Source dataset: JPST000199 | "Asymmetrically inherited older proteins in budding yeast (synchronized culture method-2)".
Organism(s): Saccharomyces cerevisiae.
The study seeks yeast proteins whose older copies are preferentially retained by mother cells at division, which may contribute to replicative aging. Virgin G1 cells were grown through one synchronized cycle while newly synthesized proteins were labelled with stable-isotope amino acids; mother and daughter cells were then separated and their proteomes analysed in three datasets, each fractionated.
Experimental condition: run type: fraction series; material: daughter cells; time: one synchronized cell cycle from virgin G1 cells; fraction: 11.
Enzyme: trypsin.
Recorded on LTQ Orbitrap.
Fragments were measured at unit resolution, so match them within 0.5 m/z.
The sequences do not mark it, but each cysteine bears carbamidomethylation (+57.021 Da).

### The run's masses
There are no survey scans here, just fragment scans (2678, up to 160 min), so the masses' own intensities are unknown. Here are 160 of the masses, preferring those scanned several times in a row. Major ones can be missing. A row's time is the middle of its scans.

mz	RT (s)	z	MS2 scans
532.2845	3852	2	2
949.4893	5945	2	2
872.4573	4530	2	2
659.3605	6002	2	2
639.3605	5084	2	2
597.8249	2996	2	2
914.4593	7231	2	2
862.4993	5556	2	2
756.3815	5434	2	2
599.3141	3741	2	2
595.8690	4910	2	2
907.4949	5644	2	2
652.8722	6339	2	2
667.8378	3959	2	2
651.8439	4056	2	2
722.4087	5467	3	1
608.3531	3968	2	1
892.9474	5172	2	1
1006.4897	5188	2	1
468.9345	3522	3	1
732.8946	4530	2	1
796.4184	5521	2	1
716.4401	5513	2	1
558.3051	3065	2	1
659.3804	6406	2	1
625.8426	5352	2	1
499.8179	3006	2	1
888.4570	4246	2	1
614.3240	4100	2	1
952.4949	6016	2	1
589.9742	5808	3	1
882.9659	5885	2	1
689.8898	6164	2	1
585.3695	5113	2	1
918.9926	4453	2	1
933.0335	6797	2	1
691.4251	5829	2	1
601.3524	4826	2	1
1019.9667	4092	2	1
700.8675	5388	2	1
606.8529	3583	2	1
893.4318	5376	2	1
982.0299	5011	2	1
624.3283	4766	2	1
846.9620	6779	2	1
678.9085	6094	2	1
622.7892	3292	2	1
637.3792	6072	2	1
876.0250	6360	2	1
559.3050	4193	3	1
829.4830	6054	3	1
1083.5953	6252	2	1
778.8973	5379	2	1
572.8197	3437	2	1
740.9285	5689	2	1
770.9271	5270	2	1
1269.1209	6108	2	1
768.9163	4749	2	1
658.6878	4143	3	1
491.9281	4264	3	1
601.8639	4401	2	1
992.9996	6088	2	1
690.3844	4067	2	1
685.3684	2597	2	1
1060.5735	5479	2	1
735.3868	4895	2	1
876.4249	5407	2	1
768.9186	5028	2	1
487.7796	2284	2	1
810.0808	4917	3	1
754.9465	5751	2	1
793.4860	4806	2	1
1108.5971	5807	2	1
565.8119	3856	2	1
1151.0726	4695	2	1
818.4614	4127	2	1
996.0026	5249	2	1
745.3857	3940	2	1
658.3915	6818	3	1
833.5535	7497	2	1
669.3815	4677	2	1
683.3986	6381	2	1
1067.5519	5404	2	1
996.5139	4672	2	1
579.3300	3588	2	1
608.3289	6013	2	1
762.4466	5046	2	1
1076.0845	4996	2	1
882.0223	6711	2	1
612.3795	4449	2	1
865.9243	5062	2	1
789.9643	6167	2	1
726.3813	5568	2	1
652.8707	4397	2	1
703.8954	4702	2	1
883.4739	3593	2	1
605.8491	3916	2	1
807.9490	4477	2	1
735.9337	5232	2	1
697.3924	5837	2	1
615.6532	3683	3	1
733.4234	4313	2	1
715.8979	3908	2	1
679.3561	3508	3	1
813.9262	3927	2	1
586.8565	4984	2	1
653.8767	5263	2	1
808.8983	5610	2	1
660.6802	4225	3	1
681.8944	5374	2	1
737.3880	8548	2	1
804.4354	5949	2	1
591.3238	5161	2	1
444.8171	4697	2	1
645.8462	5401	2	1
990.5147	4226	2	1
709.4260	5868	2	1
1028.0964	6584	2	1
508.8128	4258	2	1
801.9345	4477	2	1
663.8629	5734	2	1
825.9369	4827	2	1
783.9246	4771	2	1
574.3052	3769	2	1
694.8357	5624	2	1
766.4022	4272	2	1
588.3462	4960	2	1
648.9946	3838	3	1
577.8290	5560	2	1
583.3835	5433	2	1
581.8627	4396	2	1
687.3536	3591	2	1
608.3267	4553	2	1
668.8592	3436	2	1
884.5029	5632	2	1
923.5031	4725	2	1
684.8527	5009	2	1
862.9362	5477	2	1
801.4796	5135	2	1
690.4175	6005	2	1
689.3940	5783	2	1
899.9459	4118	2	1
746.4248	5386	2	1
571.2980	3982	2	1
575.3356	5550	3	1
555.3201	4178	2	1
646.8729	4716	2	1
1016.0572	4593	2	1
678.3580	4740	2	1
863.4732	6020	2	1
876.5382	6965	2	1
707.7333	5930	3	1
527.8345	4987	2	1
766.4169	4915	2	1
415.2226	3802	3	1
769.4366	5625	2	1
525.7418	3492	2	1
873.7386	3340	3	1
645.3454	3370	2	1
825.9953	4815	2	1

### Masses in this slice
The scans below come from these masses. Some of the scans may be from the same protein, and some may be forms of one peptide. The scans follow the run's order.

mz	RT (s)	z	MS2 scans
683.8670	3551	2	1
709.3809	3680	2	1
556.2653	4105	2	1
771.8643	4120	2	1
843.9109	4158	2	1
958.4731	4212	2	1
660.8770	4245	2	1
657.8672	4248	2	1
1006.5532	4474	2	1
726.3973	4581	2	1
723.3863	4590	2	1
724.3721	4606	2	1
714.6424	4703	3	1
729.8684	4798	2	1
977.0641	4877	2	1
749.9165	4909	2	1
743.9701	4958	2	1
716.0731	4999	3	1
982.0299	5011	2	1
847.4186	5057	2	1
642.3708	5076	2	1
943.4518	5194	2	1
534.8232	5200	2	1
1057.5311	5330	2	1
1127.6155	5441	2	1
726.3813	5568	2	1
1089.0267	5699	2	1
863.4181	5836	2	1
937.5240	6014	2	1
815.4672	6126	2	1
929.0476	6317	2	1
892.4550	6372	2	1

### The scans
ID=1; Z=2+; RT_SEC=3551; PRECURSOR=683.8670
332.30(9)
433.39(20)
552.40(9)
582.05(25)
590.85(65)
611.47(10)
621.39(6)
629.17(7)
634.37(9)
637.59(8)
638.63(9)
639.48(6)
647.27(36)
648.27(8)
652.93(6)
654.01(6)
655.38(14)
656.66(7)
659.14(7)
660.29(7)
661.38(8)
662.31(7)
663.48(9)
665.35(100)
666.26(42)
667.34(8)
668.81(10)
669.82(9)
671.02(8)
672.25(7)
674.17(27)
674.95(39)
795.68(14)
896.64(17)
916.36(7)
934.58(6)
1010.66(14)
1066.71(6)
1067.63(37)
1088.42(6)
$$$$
Call: VSIGNTDQLTANK[Label:13C(6)]
P(correct): 99%
Not ruled out: none found
From: ATP-dependent RNA helicase DBP3 (DBP3, P20447)
Annotated peaks: y5 552.40, y7 795.68, y8 896.64, y9 1010.66, y10 1067.63, y11++ 590.85, y12++ 634.37, y6-NH3 663.48, y11-H2O++ 582.05, prec-H2O++ 674.95

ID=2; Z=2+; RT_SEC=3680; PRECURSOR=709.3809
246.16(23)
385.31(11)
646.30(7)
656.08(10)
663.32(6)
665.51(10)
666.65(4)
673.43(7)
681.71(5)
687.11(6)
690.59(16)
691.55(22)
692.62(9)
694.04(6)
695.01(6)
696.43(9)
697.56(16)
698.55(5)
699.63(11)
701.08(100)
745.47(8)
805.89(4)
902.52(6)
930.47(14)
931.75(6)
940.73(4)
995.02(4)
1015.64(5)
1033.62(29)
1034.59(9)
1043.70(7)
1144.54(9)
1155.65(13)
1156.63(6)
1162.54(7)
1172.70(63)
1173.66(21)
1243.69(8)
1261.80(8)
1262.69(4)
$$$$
Call: RVEGGFVGQIEAR
P(correct): 99%
Not ruled out: none found
From: RuvB-like protein 1 (RVB1, Q03940)
Annotated peaks: y2 246.16, y6 673.43, y10 1033.62, y11 1162.54, y12 1261.80, b3 385.31, b6 646.30, b7 745.47, b9 930.47, b10 1043.70, b11 1172.70, b11-NH3 1155.65, y10 isotope 1034.59, b11-NH3 isotope 1156.63, b11 isotope 1173.66, y12 isotope 1262.69

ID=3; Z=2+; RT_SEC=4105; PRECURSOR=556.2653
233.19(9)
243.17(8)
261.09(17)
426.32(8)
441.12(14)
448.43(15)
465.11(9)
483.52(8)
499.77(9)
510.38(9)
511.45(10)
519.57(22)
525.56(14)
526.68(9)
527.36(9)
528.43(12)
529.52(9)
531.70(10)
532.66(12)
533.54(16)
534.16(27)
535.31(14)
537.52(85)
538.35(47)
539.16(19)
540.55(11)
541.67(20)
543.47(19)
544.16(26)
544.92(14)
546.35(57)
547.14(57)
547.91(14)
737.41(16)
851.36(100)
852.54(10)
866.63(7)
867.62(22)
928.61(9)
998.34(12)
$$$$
Call: IFNCEPFGK
P(correct): 99%
Not ruled out: none found
From: Autophagy-related protein 18 (ATG18, P43601)
Annotated peaks: y4 448.43, y6 737.41, y7 851.36, y7++ 426.32, y8 998.34, y8++ 499.77, b2 261.09, b2-H2O 243.17, a2 233.19, prec-H2O++ 547.14, y7 isotope 852.54

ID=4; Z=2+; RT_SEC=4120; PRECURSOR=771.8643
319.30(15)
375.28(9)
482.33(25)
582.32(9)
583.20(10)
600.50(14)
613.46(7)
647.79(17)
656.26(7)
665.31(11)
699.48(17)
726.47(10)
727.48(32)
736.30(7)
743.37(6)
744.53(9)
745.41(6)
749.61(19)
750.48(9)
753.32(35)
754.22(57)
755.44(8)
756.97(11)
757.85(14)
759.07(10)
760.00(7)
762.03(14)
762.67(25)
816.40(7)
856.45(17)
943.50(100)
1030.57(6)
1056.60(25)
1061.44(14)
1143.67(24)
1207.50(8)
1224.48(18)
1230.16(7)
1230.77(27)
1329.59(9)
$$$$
Call: VNVSSISENMYGSR
P(correct): 99%
Not ruled out: none found
From: Protein AIR2 (AIR2, Q12476)
Annotated peaks: y3 319.30, y4 482.33, y5 613.46, y6 727.48, y7 856.45, y8 943.50, y9 1056.60, y10 1143.67, y11 1230.77, y12 1329.59, b6 600.50, b8 816.40, y12-H2O++ 656.26, b6-H2O 582.32

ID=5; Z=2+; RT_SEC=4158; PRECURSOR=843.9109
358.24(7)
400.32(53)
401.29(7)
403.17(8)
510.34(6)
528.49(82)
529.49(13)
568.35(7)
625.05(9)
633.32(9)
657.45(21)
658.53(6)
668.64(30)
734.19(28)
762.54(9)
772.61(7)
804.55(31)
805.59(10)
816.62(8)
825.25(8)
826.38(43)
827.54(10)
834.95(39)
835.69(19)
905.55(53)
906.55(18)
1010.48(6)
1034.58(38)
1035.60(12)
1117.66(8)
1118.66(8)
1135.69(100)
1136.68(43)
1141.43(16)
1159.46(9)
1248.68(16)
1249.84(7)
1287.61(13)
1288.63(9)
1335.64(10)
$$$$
Call: YGMSITETFEKPQR
P(correct): 99%
Not ruled out: none found
From: DNA-directed RNA polymerase II subunit RPB2 (RPB2, P08518)
Annotated peaks: y3 400.32, y4 528.49, y5 657.45, y6 804.55, y7 905.55, y8 1034.58, y9 1135.69, y9++ 568.35, y10 1248.68, y10++ 625.05, y11 1335.64, y11++ 668.64, y12++ 734.19, y13++ 762.54, b10 1159.46, b11 1287.61, y4-H2O 510.34, y9-H2O 1117.66, prec-H2O++ 834.95, y3 isotope 401.29, y4 isotope 529.49, y5 isotope 658.53, y6 isotope 805.59, y7 isotope 906.55, y8 isotope 1035.60, y9 isotope 1136.68, y10 isotope 1249.84, b11 isotope 1288.63

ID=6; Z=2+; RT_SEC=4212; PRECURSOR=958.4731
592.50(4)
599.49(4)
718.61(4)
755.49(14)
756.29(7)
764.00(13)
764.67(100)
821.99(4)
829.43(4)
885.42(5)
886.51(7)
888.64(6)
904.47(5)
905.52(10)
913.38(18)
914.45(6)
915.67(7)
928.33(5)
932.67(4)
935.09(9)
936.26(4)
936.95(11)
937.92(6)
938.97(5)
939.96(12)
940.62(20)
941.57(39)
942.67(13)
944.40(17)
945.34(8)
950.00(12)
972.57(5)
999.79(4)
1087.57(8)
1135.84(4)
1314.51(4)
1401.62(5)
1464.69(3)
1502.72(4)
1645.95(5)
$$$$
Call: KADVTSNIDSSAQFTFGK
P(correct): 90%
Not ruled out: none found
From: Nucleoporin NUP1 (NUP1, P20676)
Annotated peaks: y5 599.49, y8 885.42, y9 972.57, y10 1087.57, y12 1314.51, y13 1401.62, y14 1502.72, b8 829.43, b9 944.40, b14 1464.69, b9 isotope 945.34

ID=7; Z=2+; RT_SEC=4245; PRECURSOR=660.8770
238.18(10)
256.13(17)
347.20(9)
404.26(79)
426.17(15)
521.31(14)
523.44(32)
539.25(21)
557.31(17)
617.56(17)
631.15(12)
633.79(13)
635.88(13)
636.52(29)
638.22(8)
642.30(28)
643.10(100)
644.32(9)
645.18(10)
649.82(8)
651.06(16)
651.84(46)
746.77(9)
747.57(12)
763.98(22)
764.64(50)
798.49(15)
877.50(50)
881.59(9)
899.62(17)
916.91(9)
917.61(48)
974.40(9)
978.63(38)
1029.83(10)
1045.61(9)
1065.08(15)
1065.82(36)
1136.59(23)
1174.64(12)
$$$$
Call: SPASTIQILGAEK[Label:13C(6)]
P(correct): 99%
Not ruled out: none found
From: Nucleolar protein 58 (NOP58, Q12499)
Annotated peaks: y5 523.44, y6 636.52, y7 764.64, y8 877.50, y9 978.63, y10 1065.82, y11 1136.59, y12++ 617.56, b3 256.13, b6 557.31, b8 798.49, y7-NH3 747.57, b3-H2O 238.18, b5-H2O 426.17, b6-H2O 539.25, prec-H2O++ 651.84

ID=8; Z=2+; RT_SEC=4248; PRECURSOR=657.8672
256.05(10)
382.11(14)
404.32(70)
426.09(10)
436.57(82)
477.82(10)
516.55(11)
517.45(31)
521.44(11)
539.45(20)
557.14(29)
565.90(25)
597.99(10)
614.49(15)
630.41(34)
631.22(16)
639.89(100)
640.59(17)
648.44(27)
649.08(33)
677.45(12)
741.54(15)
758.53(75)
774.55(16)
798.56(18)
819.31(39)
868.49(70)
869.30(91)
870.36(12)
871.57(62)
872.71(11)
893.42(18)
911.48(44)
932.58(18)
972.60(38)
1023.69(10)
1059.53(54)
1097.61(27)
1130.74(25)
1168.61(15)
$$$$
Relative to scan 7, the neutral mass is about 6.02 Da lighter. Shared peaks include scan 7's b3 and b8. Moved by the same mass: scan 7's y5 to 517.45, y6 to 630.41, y7 to 758.53, y8 to 871.57, y9 to 972.60.
Call: SPASTIQILGAEK
P(correct): 99%
Not ruled out: none found
From: Nucleolar protein 58 (NOP58, Q12499)
Annotated peaks: y4 404.32, y5 517.45, y6 630.41, y7 758.53, y8 871.57, y8++ 436.57, y9 972.60, y10 1059.53, y11 1130.74, y11++ 565.90, y12++ 614.49, b3 256.05, b8 798.56, b9 911.48, b12 1168.61, y7-NH3 741.54, y10-H2O++ 521.44, b5-H2O 426.09, b6-H2O 539.45, b9-H2O 893.42, b6 or y11-H2O++ 557.14, prec-H2O++ 649.08, y6 isotope 631.22, y8 isotope 872.71

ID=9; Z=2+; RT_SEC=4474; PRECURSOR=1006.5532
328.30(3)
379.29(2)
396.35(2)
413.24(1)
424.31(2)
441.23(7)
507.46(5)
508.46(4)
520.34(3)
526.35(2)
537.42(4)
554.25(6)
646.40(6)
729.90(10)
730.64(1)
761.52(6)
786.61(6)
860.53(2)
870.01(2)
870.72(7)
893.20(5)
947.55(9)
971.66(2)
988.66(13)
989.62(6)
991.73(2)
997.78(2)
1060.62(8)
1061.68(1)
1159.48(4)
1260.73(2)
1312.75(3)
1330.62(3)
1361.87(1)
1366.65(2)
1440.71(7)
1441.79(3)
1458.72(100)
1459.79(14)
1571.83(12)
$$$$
Call: INNVIPTTVLSVDEQNKK
P(correct): 99%
Not ruled out: none found
From: rRNA biogenesis protein RRP5 (RRP5, Q05022)
Annotated peaks: y5 646.40, y6 761.52, y7 860.53, y8 947.55, y9 1060.62, y10 1159.48, y11 1260.73, y13 1458.72, y13++ 729.90, y14 1571.83, y14++ 786.61, y16++ 893.20, b4 441.23, b5 554.25, b13 1366.65, y13-H2O 1440.71, b5-NH3 537.42, a5 526.35, y9 isotope 1061.68, y13 isotope 1459.79

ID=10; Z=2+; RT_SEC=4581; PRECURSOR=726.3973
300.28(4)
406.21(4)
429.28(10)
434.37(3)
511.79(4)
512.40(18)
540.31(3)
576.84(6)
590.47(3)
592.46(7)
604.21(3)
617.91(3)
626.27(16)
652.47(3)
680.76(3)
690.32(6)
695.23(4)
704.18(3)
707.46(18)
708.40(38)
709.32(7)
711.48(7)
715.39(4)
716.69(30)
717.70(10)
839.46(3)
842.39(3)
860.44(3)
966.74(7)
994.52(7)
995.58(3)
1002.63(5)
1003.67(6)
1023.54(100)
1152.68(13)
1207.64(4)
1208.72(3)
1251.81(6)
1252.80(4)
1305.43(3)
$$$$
Call: SIVEPSGALSVAGMK[Label:13C(6)]
P(correct): 90%
Not ruled out: none found
From: Threonine dehydratase, mitochondrial (ILV1, P00927)
Annotated peaks: y7 711.48, y9 839.46, y11 1023.54, y11++ 512.40, y12 1152.68, y12++ 576.84, y13 1251.81, y13++ 626.27, b3 300.28, b4 429.28, b7-H2O 652.47, y13 isotope 1252.80

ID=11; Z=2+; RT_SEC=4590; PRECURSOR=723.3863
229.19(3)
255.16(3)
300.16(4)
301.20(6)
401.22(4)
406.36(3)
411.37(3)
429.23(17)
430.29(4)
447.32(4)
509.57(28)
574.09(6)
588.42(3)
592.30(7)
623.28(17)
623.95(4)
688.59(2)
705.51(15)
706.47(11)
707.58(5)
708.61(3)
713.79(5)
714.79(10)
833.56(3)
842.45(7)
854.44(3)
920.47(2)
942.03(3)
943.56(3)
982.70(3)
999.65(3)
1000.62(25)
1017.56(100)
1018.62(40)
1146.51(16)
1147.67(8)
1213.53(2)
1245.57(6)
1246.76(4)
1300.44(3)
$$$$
Compared with scan 10, the neutral mass is about 6.02 Da lighter. Shared peaks include that scan's b3 and b4. Shifted by that mass, divided by the ion's charge: that scan's y7 to 705.51, y9 to 833.56, y11 to 1017.56, y11++ to 509.57, y12 to 1146.51.
Call: SIVEPSGALSVAGMK
P(correct): 99%
Not ruled out: none found
From: Threonine dehydratase, mitochondrial (ILV1, P00927)
Annotated peaks: y4 406.36, y6 592.30, y7 705.51, y9 833.56, y10 920.47, y11 1017.56, y11++ 509.57, y12 1146.51, y13 1245.57, y13++ 623.28, b3 300.16, b4 429.23, b9 854.44, y11-H2O 999.65, y11-NH3 1000.62, b4-H2O 411.37, a4 401.22, b4 isotope 430.29, y11 isotope 1018.62, y12 isotope 1147.67, y13 isotope 1246.76

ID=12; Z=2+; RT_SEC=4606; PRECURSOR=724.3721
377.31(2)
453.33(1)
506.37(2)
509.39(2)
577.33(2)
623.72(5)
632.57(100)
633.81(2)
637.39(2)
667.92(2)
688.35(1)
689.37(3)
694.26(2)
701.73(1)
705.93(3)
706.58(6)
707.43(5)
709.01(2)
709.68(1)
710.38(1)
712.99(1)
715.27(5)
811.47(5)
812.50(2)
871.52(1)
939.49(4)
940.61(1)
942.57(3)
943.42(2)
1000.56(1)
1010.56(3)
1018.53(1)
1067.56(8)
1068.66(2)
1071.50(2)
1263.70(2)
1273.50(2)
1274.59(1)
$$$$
Call: IAPVGAQSFAEAMR
P(correct): 99%
Not ruled out: none found
From: Enolase-related protein 1 (ERR1, P0CX10) (or a close relative)
Annotated peaks: y3 377.31, y4 506.37, y5 577.33, y7 811.47, y8 939.49, y9 1010.56, y10 1067.56, y12++ 632.57, y13++ 667.92, b6 509.39, b7 637.39, b9 871.52, b10 942.57, y7 isotope 812.50, y8 isotope 940.61, b10 isotope 943.42, y10 isotope 1068.66

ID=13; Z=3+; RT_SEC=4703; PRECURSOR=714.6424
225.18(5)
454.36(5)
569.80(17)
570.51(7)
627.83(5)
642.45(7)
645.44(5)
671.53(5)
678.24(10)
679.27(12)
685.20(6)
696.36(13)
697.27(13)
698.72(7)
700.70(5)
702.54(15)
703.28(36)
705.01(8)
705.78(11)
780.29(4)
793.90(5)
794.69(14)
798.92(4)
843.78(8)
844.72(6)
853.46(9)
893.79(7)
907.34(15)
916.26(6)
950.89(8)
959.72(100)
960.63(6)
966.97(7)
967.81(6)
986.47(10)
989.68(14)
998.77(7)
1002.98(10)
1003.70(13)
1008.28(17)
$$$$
Call: HSPDFSAFDACHNGASFFK
P(correct): 99%
Not ruled out: none found
From: Lanosterol synthase ERG7 (ERG7, P38604)
Annotated peaks: y8 907.34, y8++ 454.36, y10++ 569.80, y12++ 700.70, y15++ 853.46, y17++ 959.72, y18++ 1002.98, b2 225.18, b9-H2O 986.47, b15-H2O++ 798.92, b18-H2O++ 989.68, b12-H2O++ or b12-NH3++ 678.24, y17-NH3++ or y17-H2O++ 950.89

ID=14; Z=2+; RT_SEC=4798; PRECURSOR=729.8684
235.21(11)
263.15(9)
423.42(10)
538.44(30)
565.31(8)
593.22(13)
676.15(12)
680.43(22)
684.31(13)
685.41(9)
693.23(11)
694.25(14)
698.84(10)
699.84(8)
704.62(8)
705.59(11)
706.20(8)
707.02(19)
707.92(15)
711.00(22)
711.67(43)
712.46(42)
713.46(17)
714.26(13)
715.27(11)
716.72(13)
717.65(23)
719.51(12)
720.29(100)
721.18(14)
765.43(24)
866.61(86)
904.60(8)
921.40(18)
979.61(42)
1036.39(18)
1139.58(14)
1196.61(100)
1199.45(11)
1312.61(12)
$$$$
Call: VYGCITNIDYLK
P(correct): 99%
Not ruled out: none found
From: Urea amidolyase (DUR1,2, P32528)
Annotated peaks: y3 423.42, y4 538.44, y6 765.43, y7 866.61, y8 979.61, y9 1139.58, y10 1196.61, y11++ 680.43, b2 263.15, b5 593.22, b6 694.25, b8 921.40, b9 1036.39, b10 1199.45, b11 1312.61, b8-NH3 904.60, a2 235.21, a5 565.31

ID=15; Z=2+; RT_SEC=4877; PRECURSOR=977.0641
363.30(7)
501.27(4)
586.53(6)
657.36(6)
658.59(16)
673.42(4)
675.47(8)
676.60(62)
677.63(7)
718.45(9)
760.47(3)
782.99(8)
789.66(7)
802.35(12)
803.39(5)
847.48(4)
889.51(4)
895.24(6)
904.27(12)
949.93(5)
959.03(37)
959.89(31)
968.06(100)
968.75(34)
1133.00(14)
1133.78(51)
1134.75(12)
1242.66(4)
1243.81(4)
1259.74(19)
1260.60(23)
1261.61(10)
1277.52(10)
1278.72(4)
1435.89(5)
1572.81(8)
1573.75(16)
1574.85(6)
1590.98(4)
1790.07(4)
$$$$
Call: no confident match

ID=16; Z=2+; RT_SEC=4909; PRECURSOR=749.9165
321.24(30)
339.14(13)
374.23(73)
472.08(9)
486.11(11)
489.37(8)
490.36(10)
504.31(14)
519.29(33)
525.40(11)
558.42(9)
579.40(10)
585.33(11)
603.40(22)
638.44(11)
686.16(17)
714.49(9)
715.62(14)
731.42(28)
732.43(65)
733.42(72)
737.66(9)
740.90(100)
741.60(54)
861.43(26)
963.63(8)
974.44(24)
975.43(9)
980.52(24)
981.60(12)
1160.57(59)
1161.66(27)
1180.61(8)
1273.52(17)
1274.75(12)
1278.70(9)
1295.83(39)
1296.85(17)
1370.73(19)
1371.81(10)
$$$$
Call: KPLWILNDSLDGK
P(correct): 99%
Not ruled out: none found
From: Transcriptional regulatory protein UME1 (UME1, Q03010)
Annotated peaks: y5 519.29, y8 861.43, y9 974.44, y10 1160.57, y11 1273.52, y12 1370.73, y12++ 686.16, b3 339.14, b4 525.40, b5 638.44, b8 980.52, b10 1180.61, b11 1295.83, b3-H2O 321.24, b6-H2O 733.42, b11-NH3 1278.70, prec-H2O++ 740.90, y9 isotope 975.43, b8 isotope 981.60, y10 isotope 1161.66, b11 isotope 1296.85, y12 isotope 1371.81

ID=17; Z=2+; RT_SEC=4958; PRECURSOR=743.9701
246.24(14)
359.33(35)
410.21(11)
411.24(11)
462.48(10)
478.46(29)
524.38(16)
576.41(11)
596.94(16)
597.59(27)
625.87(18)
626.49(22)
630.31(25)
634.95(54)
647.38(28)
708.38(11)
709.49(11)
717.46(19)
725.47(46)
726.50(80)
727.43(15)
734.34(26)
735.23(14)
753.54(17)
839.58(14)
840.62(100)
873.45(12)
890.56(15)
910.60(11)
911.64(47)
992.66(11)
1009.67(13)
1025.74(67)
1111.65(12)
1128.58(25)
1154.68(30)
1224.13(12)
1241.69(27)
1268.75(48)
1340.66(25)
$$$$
Call: YGLKIPRVEAIVK with an M+1 precursor
P(correct): 30%
Not ruled out: none found
From: Small ribosomal subunit protein mS45 (MRPS35, P53292), if the peptide is right
Annotated peaks: y2 246.24, y3 359.33, y8 911.64, b4 462.48, b8-NH3 910.60, prec-H2O++ 734.34

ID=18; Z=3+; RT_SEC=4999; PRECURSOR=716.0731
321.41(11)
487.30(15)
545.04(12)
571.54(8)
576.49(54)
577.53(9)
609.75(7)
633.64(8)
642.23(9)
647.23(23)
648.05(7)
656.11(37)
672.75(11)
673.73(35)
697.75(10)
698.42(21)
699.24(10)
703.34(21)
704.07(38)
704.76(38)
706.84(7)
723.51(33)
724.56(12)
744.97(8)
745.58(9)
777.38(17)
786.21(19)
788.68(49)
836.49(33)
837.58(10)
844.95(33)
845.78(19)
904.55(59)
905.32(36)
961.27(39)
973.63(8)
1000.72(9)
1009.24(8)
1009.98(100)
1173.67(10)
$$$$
Call: K[Label:13C(6)]PILISAAEEDHIFPANLR[Label:13C(6)]
P(correct): 99%
Not ruled out: none found
From: Protein AIM2 (AIM2, P39721)
Annotated peaks: y5 576.49, y6 723.51, y7 836.49, y8 973.63, y8++ 487.30, y9++ 545.04, y10++ 609.75, y11++ 673.73, y13++ 744.97, y14++ 788.68, y15++ 844.95, b5 571.54, b11 1173.67, b12++ 656.11, b14++ 786.21, b13-H2O++ 703.34, y5 isotope 577.53, y6 isotope 724.56, y7 isotope 837.58

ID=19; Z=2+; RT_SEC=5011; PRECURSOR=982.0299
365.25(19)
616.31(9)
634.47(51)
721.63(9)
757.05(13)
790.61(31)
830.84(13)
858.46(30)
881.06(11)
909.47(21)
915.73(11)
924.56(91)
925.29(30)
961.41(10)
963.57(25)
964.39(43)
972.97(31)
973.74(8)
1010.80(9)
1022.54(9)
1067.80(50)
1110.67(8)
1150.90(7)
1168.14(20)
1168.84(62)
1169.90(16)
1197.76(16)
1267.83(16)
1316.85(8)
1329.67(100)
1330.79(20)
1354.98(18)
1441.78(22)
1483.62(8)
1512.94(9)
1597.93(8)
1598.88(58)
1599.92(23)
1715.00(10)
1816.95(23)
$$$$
Call: DSTFASSVTGTLR[Label:13C(6)]PGDLVK[Label:13C(6)]
P(correct): 99%
Not ruled out: none found
From: Probable metalloprotease ARX1 (ARX1, Q03862)
Annotated peaks: y3 365.25, y6 634.47, y8 909.47, y9 1010.80, y10 1067.80, y11 1168.84, y12 1267.83, y13 1354.98, y14 1441.78, y14++ 721.63, y15 1512.94, y15++ 757.05, y16++ 830.84, y17++ 881.06, y18++ 924.56, b13 1329.67, b15 1483.62, b16 1598.88, y6-H2O 616.31, y11-H2O 1150.90, y18-H2O++ 915.73, prec-H2O++ 972.97, y11 isotope 1169.90, b13 isotope 1330.79, b16 isotope 1599.92

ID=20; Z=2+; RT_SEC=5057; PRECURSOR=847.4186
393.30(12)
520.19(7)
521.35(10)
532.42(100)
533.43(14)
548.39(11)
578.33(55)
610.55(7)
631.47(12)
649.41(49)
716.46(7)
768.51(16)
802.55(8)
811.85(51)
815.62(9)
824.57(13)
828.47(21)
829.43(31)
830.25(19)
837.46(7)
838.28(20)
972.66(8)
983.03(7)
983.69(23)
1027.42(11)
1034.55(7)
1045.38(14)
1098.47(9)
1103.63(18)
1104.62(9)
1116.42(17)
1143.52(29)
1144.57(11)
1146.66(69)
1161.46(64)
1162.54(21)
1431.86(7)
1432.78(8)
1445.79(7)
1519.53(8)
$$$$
Call: VYDGIYQSLAGQMSR[Label:13C(6)]
P(correct): 50%
Not ruled out: none found
From: tRNA threonylcarbamoyladenosine dehydratase 2 (TCD2, P36101), if the peptide is right
Annotated peaks: y7 768.51, y9 983.69, y10 1146.66, y13 1431.86, y13++ 716.46, b5 548.39, y8-H2O 837.46, a5 520.19, y13 isotope 1432.78

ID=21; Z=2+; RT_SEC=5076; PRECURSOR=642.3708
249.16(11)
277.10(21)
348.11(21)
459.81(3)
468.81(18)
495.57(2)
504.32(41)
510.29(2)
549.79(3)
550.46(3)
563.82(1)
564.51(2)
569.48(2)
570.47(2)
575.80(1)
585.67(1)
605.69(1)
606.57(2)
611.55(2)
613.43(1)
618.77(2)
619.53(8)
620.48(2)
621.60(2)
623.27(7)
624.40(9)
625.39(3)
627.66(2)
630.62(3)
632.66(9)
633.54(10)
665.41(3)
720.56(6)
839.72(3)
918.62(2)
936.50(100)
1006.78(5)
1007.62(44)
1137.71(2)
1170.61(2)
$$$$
Call: IYAPLTPFVEK[Label:13C(6)]
P(correct): 99%
Not ruled out: none found
From: D-arabinono-1,4-lactone oxidase (ALO1, P54783)
Annotated peaks: y8 936.50, y8++ 468.81, y9 1007.62, y9++ 504.32, b2 277.10, b3 348.11, y4-H2O 510.29, y8-H2O++ 459.81, a2 249.16, prec-H2O++ 633.54

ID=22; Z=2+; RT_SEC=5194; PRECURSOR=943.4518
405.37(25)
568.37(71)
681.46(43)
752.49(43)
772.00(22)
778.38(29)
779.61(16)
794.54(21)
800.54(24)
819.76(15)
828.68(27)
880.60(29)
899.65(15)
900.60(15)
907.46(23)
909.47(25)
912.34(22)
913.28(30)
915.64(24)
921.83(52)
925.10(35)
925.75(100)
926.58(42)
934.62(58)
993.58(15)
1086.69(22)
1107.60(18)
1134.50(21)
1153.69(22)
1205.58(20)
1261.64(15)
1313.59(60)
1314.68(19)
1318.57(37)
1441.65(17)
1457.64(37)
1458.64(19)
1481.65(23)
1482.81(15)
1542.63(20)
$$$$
Call: VMITQCCIQALYETR
P(correct): 99%
Not ruled out: none found
From: rRNA-processing protein UTP23 (UTP23, Q12339)
Annotated peaks: y3 405.37, y4 568.37, y5 681.46, y6 752.49, y7 880.60, y8 993.58, y9 1153.69, y10 1313.59, y11 1441.65, y12 1542.63, y12++ 772.00, y13++ 828.68, b9 1134.50, b10 1205.58, b11 1318.57, b12 1481.65, prec-H2O++ 934.62, y10 isotope 1314.68, b12 isotope 1482.81

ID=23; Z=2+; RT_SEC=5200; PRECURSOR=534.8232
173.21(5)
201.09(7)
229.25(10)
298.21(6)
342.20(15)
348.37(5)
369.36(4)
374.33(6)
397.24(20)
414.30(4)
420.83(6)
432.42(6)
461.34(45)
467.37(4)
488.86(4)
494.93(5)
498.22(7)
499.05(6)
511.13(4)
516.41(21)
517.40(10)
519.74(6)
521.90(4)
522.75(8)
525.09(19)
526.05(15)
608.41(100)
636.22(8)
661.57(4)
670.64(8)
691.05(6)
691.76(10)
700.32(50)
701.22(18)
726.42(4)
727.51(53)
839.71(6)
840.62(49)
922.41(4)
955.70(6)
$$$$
Call: IDILFSNIK[Label:13C(6)]
P(correct): 95%
Not ruled out: none found
From: FACT complex subunit SPT16 (SPT16, P32558)
Annotated peaks: y4 467.37, y6 727.51, y7 840.62, y7++ 420.83, y8 955.70, b2 229.25, b3 342.20, a2 201.09

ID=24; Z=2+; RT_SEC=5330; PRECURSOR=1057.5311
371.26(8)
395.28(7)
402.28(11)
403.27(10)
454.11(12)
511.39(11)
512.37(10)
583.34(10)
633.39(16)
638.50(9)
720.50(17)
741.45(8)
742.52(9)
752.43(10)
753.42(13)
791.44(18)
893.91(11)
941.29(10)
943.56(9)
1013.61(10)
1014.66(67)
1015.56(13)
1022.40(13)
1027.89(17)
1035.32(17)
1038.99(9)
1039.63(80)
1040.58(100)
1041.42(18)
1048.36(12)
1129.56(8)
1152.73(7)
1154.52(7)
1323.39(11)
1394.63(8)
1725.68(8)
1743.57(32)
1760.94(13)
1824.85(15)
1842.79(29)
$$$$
Call: IAQSQTMAETYVASYVVPR
P(correct): 90%
Not ruled out: none found
From: Proteasome component ECM29 (ECM29, P38737)
Annotated peaks: y3 371.26, y5 633.39, y6 720.50, y7 791.44, y10 1154.52, b12 1323.39, b13 1394.63, b16 1743.57, b17 1842.79, b5-NH3 511.39, b9-NH3 943.56, b16-H2O 1725.68, b17-H2O 1824.85, prec-H2O++ 1048.36

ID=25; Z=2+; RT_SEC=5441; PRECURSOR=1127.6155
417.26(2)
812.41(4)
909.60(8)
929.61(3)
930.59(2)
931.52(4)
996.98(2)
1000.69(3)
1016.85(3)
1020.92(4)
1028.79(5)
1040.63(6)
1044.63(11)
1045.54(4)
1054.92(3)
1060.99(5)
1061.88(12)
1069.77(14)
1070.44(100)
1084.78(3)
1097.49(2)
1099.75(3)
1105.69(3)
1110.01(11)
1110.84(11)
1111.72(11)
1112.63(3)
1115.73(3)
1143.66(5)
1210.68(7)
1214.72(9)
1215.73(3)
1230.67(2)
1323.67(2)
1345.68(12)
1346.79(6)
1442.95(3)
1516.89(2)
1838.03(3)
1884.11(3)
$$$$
Call: DVR[Label:13C(6)]PSQELIVAMGNTTLGNVK[Label:13C(6)]
P(correct): 90%
Not ruled out: none found
From: Transcriptional regulator MIT1 (MIT1, P40002)
Annotated peaks: y9 909.60, y10 1040.63, y12 1210.68, y13 1323.67, y20++ 1070.44, b8 931.52, b9 1044.63, b10 1143.66, b11 1214.72, b12 1345.68, b14 1516.89, a10 1115.73, b9 isotope 1045.54, b11 isotope 1215.73, b12 isotope 1346.79

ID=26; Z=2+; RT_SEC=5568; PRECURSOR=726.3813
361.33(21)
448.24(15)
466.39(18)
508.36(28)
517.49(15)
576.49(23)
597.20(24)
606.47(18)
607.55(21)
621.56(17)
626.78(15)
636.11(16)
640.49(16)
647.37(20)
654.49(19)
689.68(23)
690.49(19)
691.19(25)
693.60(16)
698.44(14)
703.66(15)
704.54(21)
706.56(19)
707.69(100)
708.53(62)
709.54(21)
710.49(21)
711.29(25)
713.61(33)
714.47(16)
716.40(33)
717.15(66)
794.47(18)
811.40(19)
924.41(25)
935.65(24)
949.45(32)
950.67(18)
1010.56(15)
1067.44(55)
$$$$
Call: GTLIGSEFAQLGMK
P(correct): 90%
Not ruled out: none found
From: Protein NBA1 (NBA1, Q08229)
Annotated peaks: y4 448.24, y5 576.49, y6 647.37, y7 794.47, y9 1010.56, y10 1067.44, b7-H2O 640.49, prec-H2O++ 717.15

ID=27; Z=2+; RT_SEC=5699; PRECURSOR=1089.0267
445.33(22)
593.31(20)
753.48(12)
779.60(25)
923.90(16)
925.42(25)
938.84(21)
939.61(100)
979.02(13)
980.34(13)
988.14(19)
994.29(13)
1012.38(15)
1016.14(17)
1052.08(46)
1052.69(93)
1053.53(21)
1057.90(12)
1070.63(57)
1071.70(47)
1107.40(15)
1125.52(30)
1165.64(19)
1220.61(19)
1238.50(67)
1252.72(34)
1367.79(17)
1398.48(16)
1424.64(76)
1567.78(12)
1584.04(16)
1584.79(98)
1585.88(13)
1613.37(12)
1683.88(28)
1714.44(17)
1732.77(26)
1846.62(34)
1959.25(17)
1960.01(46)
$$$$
Call: AMQYVCGDSIICNTLNIAK[Label:13C(6)]
P(correct): 99%
Not ruled out: none found
From: Structural maintenance of chromosomes protein 1 (SMC1, P32908)
Annotated peaks: y7 779.60, y8 939.61, y9 1052.69, y10 1165.64, y11 1252.72, y12 1367.79, y13 1424.64, y14 1584.79, y15 1683.88, y16++ 923.90, y17++ 988.14, b5 593.31, b6 753.48, b8 925.42, b9 1012.38, b10 1125.52, b11 1238.50, b12 1398.48, y14-NH3 1567.78, y17-H2O++ 979.02, b10-H2O 1107.40, b11-H2O 1220.61, y9 isotope 1053.53, y14 isotope 1585.88

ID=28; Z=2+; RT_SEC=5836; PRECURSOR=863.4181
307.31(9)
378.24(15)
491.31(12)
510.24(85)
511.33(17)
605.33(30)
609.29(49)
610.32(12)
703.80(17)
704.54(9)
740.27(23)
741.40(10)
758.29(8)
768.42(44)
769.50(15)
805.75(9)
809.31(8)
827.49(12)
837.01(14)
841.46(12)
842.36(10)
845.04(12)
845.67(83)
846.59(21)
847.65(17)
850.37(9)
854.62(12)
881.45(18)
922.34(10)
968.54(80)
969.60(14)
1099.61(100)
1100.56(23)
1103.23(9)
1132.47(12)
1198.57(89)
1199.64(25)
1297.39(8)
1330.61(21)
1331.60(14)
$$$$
Call: EQGNVVMSLYNLACK
P(correct): 99%
Not ruled out: none found
From: Sorting assembly machinery 37 kDa subunit (SAM37, P50110)
Annotated peaks: y2 307.31, y3 378.24, y4 491.31, y5 605.33, y6 768.42, y7 881.45, y8 968.54, y9 1099.61, y10 1198.57, b7 758.29, b5-H2O 510.24, b6-H2O 609.29, b8-H2O 827.49, b12-H2O 1330.61, prec-H2O++ 854.62, y6 isotope 769.50, y8 isotope 969.60, y9 isotope 1100.56, y10 isotope 1199.64, b12-H2O isotope 1331.60

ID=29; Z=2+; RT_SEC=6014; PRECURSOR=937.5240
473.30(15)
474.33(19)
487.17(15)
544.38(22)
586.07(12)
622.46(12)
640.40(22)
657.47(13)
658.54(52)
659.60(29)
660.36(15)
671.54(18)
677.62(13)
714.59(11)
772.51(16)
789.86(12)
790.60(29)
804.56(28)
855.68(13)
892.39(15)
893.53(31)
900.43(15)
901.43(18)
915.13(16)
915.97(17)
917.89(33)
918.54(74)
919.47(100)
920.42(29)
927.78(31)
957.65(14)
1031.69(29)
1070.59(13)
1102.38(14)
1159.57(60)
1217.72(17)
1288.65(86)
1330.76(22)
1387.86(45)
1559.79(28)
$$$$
Call: IPYIVEGANLFITQPAK
P(correct): 99%
Not ruled out: none found
From: NAD-specific glutamate dehydrogenase (GDH2, P33327)
Annotated peaks: y5 544.38, y6 657.47, y7 804.56, y9 1031.69, y11 1159.57, y12 1288.65, y13 1387.86, b7 772.51, b9 957.65, b10 1070.59, b11 1217.72, b12 1330.76, b14 1559.79, y6-NH3 640.40

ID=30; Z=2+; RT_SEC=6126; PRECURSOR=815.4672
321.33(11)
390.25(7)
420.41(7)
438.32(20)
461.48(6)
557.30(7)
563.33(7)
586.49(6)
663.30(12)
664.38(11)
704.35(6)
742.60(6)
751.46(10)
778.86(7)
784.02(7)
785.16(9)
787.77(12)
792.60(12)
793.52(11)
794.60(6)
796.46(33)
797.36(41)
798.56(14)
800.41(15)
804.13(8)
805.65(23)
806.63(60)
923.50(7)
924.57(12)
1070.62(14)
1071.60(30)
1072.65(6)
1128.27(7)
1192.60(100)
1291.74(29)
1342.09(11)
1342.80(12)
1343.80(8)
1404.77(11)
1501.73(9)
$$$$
Call: KPIVPEEFVLSIMK
P(correct): 99%
Not ruled out: none found
From: tRNA acetyltransferase TAN1 (TAN1, P53072)
Annotated peaks: y10 1192.60, y11 1291.74, y12 1404.77, y13 1501.73, y13++ 751.46, b4 438.32, b6 664.38, b3-H2O 321.33, b4-H2O 420.41, b8-NH3 923.50, prec-H2O++ 806.63

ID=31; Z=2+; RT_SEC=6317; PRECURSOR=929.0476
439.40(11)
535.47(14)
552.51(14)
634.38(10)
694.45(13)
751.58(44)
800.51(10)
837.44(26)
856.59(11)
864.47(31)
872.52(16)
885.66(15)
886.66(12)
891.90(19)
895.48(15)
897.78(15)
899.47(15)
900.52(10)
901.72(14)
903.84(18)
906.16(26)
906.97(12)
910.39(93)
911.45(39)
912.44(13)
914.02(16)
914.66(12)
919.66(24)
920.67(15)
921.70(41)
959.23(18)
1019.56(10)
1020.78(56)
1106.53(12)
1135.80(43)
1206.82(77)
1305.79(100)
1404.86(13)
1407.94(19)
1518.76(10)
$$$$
Call: IPQNVVADVGIGSIISLR[Label:13C(6)]
P(correct): 99%
Not ruled out: none found
From: Dolichyl-phosphate-mannose--protein mannosyltransferase 1 (PMT1, P33775)
Annotated peaks: y7 751.58, y8 864.47, y9 921.70, y10 1020.78, y11 1135.80, y12 1206.82, y13 1305.79, y14 1404.86, y17++ 872.52, b5 552.51, b8 837.44, b5-NH3 535.47, b6-NH3 634.38, y6 or a7 694.45

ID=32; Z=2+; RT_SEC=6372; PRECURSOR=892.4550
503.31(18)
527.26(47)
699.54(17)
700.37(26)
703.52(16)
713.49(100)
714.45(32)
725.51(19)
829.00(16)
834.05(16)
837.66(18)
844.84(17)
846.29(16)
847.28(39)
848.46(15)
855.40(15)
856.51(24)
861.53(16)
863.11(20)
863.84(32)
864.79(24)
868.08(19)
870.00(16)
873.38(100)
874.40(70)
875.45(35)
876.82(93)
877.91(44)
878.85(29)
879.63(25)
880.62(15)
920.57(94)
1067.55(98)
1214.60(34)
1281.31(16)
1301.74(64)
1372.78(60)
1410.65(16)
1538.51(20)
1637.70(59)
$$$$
Call: LNAIASFFGCSLEQVK
P(correct): 99%
Not ruled out: none found
From: Protein MLP1 (MLP1, Q02455)
Annotated peaks: y4 503.31, y6 703.52, y8 920.57, y9 1067.55, y10 1214.60, y11 1301.74, y12 1372.78, b13 1410.65, b15 1637.70, b7-H2O 699.54, b7-NH3 700.37

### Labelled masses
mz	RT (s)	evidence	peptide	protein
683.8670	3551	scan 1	VSIGNTDQLTANK[Label:13C(6)]	DBP3
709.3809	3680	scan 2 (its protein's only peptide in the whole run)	RVEGGFVGQIEAR	RVB1 (rests on one peptide)
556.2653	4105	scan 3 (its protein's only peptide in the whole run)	IFNCEPFGK	ATG18 (rests on one peptide)
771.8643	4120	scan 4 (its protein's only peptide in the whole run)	VNVSSISENMYGSR	AIR2 (rests on one peptide)
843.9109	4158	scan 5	YGMSITETFEKPQR	RPB2
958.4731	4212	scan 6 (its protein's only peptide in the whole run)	KADVTSNIDSSAQFTFGK	NUP1 (rests on one peptide)
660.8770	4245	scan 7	SPASTIQILGAEK[Label:13C(6)]	NOP58
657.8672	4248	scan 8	SPASTIQILGAEK	NOP58
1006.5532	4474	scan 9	INNVIPTTVLSVDEQNKK	RRP5
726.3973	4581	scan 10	SIVEPSGALSVAGMK[Label:13C(6)]	ILV1
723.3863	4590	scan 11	SIVEPSGALSVAGMK	ILV1
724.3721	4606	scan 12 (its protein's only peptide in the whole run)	IAPVGAQSFAEAMR	ERR1 (or a close relative) (rests on one peptide)
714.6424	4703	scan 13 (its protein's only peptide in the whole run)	HSPDFSAFDACHNGASFFK	ERG7 (rests on one peptide)
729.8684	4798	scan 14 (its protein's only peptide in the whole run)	VYGCITNIDYLK	DUR1,2 (rests on one peptide)
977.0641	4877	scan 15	not assigned	-
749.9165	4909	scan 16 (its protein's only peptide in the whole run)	KPLWILNDSLDGK	UME1 (rests on one peptide)
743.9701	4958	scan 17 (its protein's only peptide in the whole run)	YGLKIPRVEAIVK with an M+1 precursor (only a guess)	MRPS35, if the peptide is right (rests on one peptide)
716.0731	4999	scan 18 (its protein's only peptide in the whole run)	K[Label:13C(6)]PILISAAEEDHIFPANLR[Label:13C(6)]	AIM2 (rests on one peptide)
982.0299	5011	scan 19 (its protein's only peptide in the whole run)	DSTFASSVTGTLR[Label:13C(6)]PGDLVK[Label:13C(6)]	ARX1 (rests on one peptide)
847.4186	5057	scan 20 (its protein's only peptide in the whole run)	VYDGIYQSLAGQMSR[Label:13C(6)] (uncertain)	TCD2, if the peptide is right (rests on one peptide)
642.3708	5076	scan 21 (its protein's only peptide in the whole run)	IYAPLTPFVEK[Label:13C(6)]	ALO1 (rests on one peptide)
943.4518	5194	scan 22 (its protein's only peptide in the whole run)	VMITQCCIQALYETR	UTP23 (rests on one peptide)
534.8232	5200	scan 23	IDILFSNIK[Label:13C(6)]	SPT16
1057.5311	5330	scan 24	IAQSQTMAETYVASYVVPR	ECM29
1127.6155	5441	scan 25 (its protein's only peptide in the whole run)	DVR[Label:13C(6)]PSQELIVAMGNTTLGNVK[Label:13C(6)]	MIT1 (rests on one peptide)
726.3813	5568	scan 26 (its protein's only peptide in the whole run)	GTLIGSEFAQLGMK	NBA1 (rests on one peptide)
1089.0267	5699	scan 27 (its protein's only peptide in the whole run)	AMQYVCGDSIICNTLNIAK[Label:13C(6)]	SMC1 (rests on one peptide)
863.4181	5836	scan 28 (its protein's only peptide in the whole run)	EQGNVVMSLYNLACK	SAM37 (rests on one peptide)
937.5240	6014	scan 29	IPYIVEGANLFITQPAK	GDH2
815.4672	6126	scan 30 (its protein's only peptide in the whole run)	KPIVPEEFVLSIMK	TAN1 (rests on one peptide)
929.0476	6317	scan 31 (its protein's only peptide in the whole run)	IPQNVVADVGIGSIISLR[Label:13C(6)]	PMT1 (rests on one peptide)
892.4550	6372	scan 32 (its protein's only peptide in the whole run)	LNAIASFFGCSLEQVK	MLP1 (rests on one peptide)